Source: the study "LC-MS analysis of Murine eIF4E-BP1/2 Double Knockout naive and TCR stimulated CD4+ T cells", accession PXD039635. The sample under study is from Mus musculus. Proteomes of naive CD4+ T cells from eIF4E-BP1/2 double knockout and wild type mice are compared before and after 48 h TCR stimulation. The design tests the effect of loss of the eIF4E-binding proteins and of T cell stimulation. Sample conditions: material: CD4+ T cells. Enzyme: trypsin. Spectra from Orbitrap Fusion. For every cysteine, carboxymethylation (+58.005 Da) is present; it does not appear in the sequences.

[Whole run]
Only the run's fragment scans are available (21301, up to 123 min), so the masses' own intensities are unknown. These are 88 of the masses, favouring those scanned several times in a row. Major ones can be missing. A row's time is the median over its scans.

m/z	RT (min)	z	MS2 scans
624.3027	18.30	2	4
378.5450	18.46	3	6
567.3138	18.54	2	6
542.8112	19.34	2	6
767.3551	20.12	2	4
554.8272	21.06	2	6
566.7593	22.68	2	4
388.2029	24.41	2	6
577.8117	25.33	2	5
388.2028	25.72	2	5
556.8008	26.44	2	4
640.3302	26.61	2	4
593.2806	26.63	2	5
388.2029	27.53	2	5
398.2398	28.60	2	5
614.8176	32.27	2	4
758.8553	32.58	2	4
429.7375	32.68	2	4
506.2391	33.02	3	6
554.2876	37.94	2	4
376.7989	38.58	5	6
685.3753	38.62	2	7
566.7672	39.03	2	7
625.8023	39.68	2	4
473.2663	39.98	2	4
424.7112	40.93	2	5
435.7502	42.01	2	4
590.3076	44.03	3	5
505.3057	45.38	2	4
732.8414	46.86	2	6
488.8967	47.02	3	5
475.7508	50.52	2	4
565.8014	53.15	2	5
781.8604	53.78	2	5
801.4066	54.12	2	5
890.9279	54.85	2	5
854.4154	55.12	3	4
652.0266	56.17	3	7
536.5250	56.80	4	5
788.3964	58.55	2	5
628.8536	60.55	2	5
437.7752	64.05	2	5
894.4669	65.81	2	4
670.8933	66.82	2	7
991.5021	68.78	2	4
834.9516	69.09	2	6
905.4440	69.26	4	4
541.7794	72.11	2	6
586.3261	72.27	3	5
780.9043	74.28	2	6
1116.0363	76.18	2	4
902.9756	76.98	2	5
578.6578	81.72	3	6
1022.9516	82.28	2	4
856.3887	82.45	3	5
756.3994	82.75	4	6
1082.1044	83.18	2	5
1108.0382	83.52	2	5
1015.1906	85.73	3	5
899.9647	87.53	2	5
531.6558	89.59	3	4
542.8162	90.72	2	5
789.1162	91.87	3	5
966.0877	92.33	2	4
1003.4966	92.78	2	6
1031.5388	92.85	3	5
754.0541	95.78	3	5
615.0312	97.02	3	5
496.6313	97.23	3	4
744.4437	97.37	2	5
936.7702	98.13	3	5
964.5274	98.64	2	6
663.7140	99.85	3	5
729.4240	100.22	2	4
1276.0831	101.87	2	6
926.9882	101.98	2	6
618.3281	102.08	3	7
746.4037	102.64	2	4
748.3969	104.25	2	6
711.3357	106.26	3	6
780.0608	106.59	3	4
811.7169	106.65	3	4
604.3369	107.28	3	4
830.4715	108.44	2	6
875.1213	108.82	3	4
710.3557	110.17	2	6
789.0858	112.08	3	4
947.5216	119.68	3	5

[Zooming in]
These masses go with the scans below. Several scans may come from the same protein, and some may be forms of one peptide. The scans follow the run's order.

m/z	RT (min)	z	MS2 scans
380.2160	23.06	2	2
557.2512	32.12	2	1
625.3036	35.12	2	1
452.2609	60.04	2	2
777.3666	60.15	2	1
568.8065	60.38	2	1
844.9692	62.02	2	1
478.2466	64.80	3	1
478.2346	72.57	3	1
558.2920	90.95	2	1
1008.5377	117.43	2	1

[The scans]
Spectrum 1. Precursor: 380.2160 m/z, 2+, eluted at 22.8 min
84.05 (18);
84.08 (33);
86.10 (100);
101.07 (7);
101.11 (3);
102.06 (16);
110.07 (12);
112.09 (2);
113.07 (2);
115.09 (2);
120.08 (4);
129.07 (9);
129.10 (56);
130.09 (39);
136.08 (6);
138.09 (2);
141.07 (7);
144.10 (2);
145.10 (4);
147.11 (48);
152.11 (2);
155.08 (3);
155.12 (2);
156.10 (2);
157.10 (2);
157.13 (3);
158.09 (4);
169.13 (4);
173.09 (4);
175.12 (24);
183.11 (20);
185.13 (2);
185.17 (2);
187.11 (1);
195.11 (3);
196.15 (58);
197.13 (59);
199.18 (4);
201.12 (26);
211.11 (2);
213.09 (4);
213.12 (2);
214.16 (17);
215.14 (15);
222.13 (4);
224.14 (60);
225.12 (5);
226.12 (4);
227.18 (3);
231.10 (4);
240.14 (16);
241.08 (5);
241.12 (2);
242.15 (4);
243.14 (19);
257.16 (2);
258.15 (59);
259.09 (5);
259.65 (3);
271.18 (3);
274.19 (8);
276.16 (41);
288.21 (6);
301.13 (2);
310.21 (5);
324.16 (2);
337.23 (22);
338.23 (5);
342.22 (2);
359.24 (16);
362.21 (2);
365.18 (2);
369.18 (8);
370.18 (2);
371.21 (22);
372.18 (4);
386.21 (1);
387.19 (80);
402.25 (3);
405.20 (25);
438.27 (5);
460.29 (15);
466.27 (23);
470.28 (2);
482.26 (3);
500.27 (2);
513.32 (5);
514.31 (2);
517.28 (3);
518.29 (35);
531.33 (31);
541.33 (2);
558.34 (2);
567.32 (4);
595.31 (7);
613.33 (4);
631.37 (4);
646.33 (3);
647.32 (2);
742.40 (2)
Peak labels: 147.11 [y1]; 276.16 [y2]; 405.20 [y3]; 518.29 [y4]; 259.65 [y4(2+)]; 185.13 [b2]; 242.15 [b3]; 613.33 [b6]; 129.10 [y1-H2O]; 130.09 [y1-NH3]; 258.15 [y2-H2O]; 387.19 [y3-H2O]; 500.27 [y4-H2O]; 224.14 [b3-H2O]; 337.23 [b4-H2O]; 466.27 [b5-H2O]; 595.31 [b6-H2O]; 157.13 [a2]; 214.16 [a3]; 371.21 [parent-H2O(2+)]; 101.07 [int. AG-CO]; 129.07 [int. AG]; 215.14 [int. LE-CO]; 225.12 [int. LE-H2O]; 231.10 [int. EE-CO]; 241.08 [int. EE-H2O]; 243.14 [int. LE]; 259.09 [int. EE]; 372.18 [int. LEE]; 84.05 [imm E-H2O]; 84.08 [imm K-NH3]; 86.10 [imm L/I]; 101.11 [imm K]; 102.06 [imm E]
Candidates, best first:
1) IAGLEEK | fairly high
From: Rho GTPase-activating protein 31 (Arhgap31, A6X8Z5)

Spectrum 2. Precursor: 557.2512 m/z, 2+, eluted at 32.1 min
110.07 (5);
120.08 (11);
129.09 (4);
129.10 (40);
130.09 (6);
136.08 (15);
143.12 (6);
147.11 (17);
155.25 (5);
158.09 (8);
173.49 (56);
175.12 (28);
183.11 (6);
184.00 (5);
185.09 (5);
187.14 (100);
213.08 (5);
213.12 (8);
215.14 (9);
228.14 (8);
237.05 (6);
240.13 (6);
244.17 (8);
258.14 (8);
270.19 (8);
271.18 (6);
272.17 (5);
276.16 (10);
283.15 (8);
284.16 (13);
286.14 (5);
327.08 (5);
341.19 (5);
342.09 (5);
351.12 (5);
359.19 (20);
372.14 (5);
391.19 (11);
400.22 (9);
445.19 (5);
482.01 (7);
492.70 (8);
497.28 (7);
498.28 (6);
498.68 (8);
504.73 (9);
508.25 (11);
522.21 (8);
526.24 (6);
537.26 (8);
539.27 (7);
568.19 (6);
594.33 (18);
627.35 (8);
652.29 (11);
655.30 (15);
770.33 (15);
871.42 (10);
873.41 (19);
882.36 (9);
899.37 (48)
Peak labels: 147.11 [y1]; 276.16 [y2]; 391.19 [y3]; 655.30 [y5]; 770.33 [y6]; 899.37 [y7]; 215.14 [b2]; 129.10 [y1-H2O]; 130.09 [y1-NH3]; 258.14 [y2-H2O]; 882.36 [y7-NH3]; 187.14 [a2]; 136.08 [imm Y]
Candidates, best first:
1) TIEDYTDEK | high
From: Interleukin-1 receptor-associated kinase 4 (Irak4, Q8R4K2)

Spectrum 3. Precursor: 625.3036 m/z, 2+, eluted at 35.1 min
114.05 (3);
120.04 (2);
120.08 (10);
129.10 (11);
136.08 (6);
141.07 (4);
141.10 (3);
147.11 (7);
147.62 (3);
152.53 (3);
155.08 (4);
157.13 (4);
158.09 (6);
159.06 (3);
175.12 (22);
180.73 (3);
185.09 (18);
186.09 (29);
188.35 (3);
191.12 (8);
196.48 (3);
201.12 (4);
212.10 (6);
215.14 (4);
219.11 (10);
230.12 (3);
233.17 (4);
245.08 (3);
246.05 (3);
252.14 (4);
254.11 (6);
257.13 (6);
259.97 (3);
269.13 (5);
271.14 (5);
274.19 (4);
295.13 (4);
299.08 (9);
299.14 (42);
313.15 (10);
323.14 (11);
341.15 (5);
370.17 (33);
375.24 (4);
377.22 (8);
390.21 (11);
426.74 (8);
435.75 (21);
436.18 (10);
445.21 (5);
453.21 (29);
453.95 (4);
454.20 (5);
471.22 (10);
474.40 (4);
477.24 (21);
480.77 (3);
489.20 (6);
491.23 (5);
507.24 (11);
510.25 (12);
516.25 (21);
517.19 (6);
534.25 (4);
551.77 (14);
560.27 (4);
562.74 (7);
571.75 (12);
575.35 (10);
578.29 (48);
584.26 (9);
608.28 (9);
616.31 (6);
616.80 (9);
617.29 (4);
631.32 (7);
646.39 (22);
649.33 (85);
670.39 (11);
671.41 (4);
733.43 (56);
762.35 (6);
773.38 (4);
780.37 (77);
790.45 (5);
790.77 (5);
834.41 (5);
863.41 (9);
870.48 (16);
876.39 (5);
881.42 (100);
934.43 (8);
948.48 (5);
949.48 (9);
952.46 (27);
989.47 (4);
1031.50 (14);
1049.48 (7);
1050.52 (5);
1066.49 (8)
Peak labels: 175.12 [y1]; 274.19 [y2]; 575.35 [y5]; 646.39 [y6]; 733.43 [y7]; 870.48 [y8]; 435.75 [y8(2+)]; 1031.50 [y9]; 516.25 [y9(2+)]; 551.77 [y10(2+)]; 219.11 [b2]; 517.19 [b4]; 158.09 [y1-NH3]; 426.74 [y8-H2O(2+)]; 191.12 [a2]; 489.20 [a4]; 616.31 [parent-H2O(2+)]; 120.08 [imm F]
Candidates, best first:
1) FACHSASLTVR | high
From: Non-POU domain-containing octamer-binding protein (Nono, Q99K48)

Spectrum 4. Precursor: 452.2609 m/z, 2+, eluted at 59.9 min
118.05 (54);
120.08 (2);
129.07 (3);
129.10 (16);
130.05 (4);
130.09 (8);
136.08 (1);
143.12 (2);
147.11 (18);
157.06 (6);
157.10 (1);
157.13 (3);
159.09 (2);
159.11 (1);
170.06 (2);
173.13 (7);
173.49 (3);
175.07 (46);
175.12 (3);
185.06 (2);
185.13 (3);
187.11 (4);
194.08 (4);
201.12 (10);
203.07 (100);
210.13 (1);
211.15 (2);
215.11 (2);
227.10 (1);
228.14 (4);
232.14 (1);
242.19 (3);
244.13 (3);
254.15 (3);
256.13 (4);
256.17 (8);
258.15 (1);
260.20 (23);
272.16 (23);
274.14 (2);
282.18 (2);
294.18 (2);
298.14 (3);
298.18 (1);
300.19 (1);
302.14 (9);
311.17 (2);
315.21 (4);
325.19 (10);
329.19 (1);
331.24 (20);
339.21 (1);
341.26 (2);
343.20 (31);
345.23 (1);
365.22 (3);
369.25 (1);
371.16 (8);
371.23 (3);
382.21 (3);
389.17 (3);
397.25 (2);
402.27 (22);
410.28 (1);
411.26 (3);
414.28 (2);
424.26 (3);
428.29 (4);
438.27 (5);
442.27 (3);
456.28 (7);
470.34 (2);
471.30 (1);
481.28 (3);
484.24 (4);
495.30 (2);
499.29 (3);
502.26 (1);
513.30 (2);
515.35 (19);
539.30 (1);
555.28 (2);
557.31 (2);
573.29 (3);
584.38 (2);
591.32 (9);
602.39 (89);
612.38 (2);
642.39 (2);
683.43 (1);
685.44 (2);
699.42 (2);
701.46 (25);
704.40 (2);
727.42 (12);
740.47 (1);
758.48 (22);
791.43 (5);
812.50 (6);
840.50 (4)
Peak labels: no assignments
Candidates, best first: no confident match

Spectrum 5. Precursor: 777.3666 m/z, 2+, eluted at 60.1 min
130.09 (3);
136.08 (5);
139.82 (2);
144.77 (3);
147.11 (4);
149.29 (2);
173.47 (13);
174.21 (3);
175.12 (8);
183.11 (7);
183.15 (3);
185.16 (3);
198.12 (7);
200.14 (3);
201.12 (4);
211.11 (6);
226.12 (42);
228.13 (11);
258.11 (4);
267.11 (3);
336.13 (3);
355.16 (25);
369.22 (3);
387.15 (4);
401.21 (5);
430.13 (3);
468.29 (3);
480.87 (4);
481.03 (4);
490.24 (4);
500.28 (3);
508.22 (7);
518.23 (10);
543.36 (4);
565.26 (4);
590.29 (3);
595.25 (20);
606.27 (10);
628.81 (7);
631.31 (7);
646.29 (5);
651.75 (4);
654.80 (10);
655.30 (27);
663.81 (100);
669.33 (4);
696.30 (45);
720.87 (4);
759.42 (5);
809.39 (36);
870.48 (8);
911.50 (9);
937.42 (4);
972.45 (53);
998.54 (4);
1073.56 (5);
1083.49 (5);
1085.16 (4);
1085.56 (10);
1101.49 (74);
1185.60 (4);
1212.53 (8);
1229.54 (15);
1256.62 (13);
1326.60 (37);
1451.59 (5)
Peak labels: 175.12 [y1]; 336.13 [y2]; 508.22 [y4]; 595.25 [y5]; 696.30 [y6]; 809.39 [y7]; 972.45 [y8]; 1101.49 [y9]; 1229.54 [y10]; 1326.60 [y11]; 663.81 [y11(2+)]; 228.13 [b2]; 1083.49 [y9-H2O]; 1212.53 [y10-NH3]; 606.27 [y10-H2O(2+)]; 654.80 [y11-H2O(2+)]; 655.30 [y11-NH3(2+)]; 211.11 [b2-NH3]; 565.26 [b5-NH3]; 200.14 [a2]; 198.12 [int. PQ-CO]; 226.12 [int. PQ]; 258.11 [int. QE]; 355.16 [int. PQE]; 518.23 [int. PQEY]; 631.31 [int. PQEYL]; 136.08 [imm Y]
Candidates, best first:
1) LNPQEYLTSTACR | high
From: SWI/SNF complex subunit SMARCC2 (Smarcc2, Q6PDG5) (or a close relative)

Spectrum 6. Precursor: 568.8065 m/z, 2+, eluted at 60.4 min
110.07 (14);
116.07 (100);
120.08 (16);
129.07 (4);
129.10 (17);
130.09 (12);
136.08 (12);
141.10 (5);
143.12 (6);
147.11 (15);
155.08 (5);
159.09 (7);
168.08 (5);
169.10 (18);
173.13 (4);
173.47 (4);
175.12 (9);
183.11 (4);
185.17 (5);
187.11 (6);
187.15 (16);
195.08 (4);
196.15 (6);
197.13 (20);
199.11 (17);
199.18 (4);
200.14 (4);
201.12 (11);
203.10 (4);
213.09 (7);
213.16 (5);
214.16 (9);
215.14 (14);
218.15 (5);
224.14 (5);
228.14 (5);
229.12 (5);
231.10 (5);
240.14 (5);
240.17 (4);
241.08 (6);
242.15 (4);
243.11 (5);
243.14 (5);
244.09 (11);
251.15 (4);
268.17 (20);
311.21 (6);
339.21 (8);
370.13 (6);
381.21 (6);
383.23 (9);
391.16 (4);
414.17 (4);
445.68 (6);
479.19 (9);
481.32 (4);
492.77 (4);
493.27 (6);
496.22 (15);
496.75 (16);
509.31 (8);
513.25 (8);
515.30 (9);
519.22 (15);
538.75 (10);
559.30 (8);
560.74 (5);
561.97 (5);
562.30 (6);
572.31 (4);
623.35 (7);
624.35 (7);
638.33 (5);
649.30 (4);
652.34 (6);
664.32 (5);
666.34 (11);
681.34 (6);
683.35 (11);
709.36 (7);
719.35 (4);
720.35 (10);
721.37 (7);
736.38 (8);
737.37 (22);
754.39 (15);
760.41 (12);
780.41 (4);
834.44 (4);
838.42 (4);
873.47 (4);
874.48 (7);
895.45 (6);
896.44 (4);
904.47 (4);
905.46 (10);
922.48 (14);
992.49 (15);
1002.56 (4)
Peak labels: 116.07 [y1]; 215.14 [y2]; 383.23 [y4]; 414.17 [b4]; 513.25 [b5]; 683.35 [b7]; 754.39 [b8]; 922.48 [b10]; 197.13 [y2-H2O]; 268.17 [y3-H2O]; 496.22 [b5-NH3]; 736.38 [b8-H2O]; 737.37 [b8-NH3]; 904.47 [b10-H2O]; 905.46 [b10-NH3]; 240.14 [int. APA]; 242.15 [int. GLA]; 339.21 [int. GLAP]
Candidates, best first:
1) GNNQVGLAPAVP | high
From: Cathepsin E (Ctse, P70269)

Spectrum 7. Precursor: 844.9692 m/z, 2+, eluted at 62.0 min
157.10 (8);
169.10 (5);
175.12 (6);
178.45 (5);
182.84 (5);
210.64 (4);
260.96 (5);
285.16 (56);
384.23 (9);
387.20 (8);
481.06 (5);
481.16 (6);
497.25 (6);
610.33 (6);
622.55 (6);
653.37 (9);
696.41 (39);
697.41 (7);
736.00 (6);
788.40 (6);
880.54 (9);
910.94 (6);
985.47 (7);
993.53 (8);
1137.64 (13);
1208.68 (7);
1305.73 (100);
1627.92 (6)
Peak labels: 175.12 [y1]; 696.41 [y6]; 880.54 [y8]; 1137.64 [y11]; 1208.68 [y12]; 1305.73 [y13]; 653.37 [y13(2+)]; 157.10 [b2]; 285.16 [b3]; 384.23 [b4]; 993.53 [b11]; 169.10 [int. PA]
Candidates, best first:
1) GVQVPAGAEAIPEPVVR | high
From: E3 ubiquitin-protein ligase Jade-2 (Jade2, Q6ZQF7)

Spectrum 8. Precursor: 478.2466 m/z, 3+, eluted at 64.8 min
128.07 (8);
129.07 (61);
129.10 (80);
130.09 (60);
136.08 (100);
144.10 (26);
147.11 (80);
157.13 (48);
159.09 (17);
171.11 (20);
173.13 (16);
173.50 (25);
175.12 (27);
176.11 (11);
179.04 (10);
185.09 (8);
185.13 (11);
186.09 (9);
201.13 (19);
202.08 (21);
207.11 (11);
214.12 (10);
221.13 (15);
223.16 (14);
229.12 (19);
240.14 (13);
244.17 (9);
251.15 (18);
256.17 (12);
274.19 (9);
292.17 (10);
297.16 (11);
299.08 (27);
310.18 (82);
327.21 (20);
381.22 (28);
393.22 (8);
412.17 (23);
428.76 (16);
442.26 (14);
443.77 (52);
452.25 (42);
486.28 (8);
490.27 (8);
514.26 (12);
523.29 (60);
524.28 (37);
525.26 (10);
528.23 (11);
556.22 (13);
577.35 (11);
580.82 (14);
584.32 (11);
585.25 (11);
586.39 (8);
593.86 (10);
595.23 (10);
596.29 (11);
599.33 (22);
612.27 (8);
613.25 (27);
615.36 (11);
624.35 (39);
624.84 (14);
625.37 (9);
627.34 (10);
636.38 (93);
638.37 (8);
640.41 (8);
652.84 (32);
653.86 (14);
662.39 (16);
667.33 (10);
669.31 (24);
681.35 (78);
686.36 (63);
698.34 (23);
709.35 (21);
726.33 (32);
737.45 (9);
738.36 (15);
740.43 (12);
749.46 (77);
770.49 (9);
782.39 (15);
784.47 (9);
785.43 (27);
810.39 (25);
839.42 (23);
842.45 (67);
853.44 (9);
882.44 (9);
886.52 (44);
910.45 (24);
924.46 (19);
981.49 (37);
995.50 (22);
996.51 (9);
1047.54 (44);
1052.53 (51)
Peak labels: 147.11 [y1]; 310.18 [y2]; 381.22 [y3]; 452.25 [y4]; 523.29 [y5]; 636.38 [y6]; 749.46 [y7]; 886.52 [y8]; 443.77 [y8(2+)]; 1047.54 [y9]; 524.28 [y9(2+)]; 580.82 [y10(2+)]; 652.84 [y12(2+)]; 681.35 [y13(2+)]; 129.07 [b2]; 186.09 [b3]; 910.45 [b9]; 981.49 [b10]; 1052.53 [b11]; 129.10 [y1-H2O]; 130.09 [y1-NH3]; 292.17 [y2-H2O]; 157.13 [int. LA-CO]; 173.13 [int. SL-CO]; 185.13 [int. LA]; 201.13 [int. SL]; 202.08 [int. GGS]; 214.12 [int. AAA]; 223.16 [int. HI-CO]; 251.15 [int. HI]; 256.17 [int. LAA]; 299.08 [int. CH]; 327.21 [int. LAAA]; 412.17 [int. LCH]; 136.08 [imm Y]
Candidates, best first:
1) AGGSLCHILAAAYK | high
From: SWI/SNF complex subunit SMARCC2 (Smarcc2, Q6PDG5)

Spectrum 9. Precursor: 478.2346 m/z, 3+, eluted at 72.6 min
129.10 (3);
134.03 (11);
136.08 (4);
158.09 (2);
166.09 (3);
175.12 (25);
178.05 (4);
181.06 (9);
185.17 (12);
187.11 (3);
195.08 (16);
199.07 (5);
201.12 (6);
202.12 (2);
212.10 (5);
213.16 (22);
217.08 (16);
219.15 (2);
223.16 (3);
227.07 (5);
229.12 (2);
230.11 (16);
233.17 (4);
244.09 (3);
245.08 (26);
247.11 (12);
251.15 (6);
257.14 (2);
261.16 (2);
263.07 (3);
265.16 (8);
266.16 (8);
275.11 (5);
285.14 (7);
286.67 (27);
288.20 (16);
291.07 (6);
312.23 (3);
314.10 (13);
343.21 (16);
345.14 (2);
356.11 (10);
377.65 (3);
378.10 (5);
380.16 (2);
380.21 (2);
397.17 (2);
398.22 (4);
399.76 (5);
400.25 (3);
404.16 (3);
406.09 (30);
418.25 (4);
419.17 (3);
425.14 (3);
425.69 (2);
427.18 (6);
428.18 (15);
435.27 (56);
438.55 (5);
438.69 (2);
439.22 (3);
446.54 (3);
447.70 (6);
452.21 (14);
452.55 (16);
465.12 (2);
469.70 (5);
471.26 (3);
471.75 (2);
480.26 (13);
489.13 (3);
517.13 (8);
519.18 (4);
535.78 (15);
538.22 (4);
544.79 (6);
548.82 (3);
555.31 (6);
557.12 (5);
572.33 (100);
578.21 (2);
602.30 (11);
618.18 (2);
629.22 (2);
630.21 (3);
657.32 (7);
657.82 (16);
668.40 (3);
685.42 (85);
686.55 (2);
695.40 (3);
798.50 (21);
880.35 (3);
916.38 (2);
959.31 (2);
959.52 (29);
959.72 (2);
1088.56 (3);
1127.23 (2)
Peak labels: 175.12 [y1]; 288.20 [y2]; 435.27 [y3]; 572.33 [y4]; 286.67 [y4(2+)]; 685.42 [y5]; 343.21 [y5(2+)]; 798.50 [y6]; 399.76 [y6(2+)]; 959.52 [y7]; 480.26 [y7(2+)]; 1088.56 [y8]; 544.79 [y8(2+)]; 602.30 [y9(2+)]; 230.11 [b2]; 345.14 [b3]; 158.09 [y1-NH3]; 418.25 [y3-NH3]; 555.31 [y4-NH3]; 668.40 [y5-NH3]; 471.75 [y7-NH3(2+)]; 535.78 [y8-H2O(2+)]; 657.32 [y10-H2O(2+)]; 657.82 [y10-NH3(2+)]; 212.10 [b2-H2O]; 618.18 [b5-NH3]; 202.12 [a2]; 217.08 [int. DE-CO]; 223.16 [int. LH-CO]; 227.07 [int. DE-H2O]; 233.17 [int. FL-CO]; 244.09 [int. QD]; 245.08 [int. DE]; 247.11 [int. CI-CO]; 251.15 [int. LH]; 257.14 [int. HF-CO]; 261.16 [int. FL]; 263.07 [int. EC-CO]; 275.11 [int. CI]; 285.14 [int. HF]; 291.07 [int. EC]; 398.22 [int. LHF]; 406.09 [int. DEC]; 519.18 [int. DECI]
Candidates, best first:
1) TQDECILHFLR | high
From: SWI/SNF complex subunit SMARCC2 (Smarcc2, Q6PDG5) (or a close relative)

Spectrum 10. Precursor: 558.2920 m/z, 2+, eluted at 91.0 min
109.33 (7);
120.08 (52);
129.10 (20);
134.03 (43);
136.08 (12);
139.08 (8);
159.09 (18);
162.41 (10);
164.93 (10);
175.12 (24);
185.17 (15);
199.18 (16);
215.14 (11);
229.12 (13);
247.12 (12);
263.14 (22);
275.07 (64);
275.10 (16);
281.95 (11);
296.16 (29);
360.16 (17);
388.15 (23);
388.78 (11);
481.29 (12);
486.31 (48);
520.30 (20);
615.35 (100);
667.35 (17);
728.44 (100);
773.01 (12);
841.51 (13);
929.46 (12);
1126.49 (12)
Peak labels: 175.12 [y1]; 486.31 [y4]; 615.35 [y5]; 728.44 [y6]; 841.51 [y7]; 275.07 [b2]; 388.15 [b3]; 360.16 [a3]
Candidates, best first:
1) (+42.01)-ACLLETPIR | high
From: Armadillo repeat-containing protein 8 (Armc8, Q9DBR3)

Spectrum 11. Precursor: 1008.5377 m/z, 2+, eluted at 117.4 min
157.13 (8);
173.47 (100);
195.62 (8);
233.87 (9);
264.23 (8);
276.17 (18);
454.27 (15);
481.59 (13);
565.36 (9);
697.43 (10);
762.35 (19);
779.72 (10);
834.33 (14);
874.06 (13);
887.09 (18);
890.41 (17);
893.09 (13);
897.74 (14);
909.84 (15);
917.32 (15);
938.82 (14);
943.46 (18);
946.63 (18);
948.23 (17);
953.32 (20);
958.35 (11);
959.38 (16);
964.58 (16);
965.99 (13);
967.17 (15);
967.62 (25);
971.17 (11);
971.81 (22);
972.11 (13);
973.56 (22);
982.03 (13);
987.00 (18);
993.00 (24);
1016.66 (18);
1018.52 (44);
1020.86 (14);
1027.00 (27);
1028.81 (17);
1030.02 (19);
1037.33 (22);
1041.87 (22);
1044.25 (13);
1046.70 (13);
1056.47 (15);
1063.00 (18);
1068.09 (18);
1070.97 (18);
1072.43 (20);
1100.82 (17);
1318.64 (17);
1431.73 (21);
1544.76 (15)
Peak labels: 276.17 [y2]; 762.35 [y6]; 890.41 [y7]; 1318.64 [y11]; 1431.73 [y12]; 454.27 [b5-H2O]
Candidates, best first:
1) SVATLILDSLLQCPIDTR | fairly high
From: Actin-related protein 10 (Actr10, Q9QZB7)

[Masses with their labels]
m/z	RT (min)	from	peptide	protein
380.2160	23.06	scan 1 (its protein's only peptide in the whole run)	IAGLEEK	Arhgap31 (rests on one peptide)
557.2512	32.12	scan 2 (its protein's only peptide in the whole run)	TIEDYTDEK	Irak4 (rests on one peptide)
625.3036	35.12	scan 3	FACHSASLTVR	Nono
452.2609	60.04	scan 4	unassigned	-
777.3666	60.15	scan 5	LNPQEYLTSTACR	Smarcc2 (or a close relative)
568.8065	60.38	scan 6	GNNQVGLAPAVP	Ctse
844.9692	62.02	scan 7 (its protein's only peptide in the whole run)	GVQVPAGAEAIPEPVVR	Jade2 (rests on one peptide)
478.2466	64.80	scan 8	AGGSLCHILAAAYK	Smarcc2
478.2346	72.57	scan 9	TQDECILHFLR	Smarcc2 (or a close relative)
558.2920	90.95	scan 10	(+42.01)-ACLLETPIR	Armc8
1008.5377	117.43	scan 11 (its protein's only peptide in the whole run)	SVATLILDSLLQCPIDTR	Actr10 (rests on one peptide)

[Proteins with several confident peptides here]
- Scans 5, 8 and 9: 3 peptides of SWI/SNF complex subunit SMARCC2 (Smarcc2, Q6PDG5). These scans cover residues 86-99, 475-487 and 631-641 of its 1213 residues. 2 of the peptides could also come from a close relative.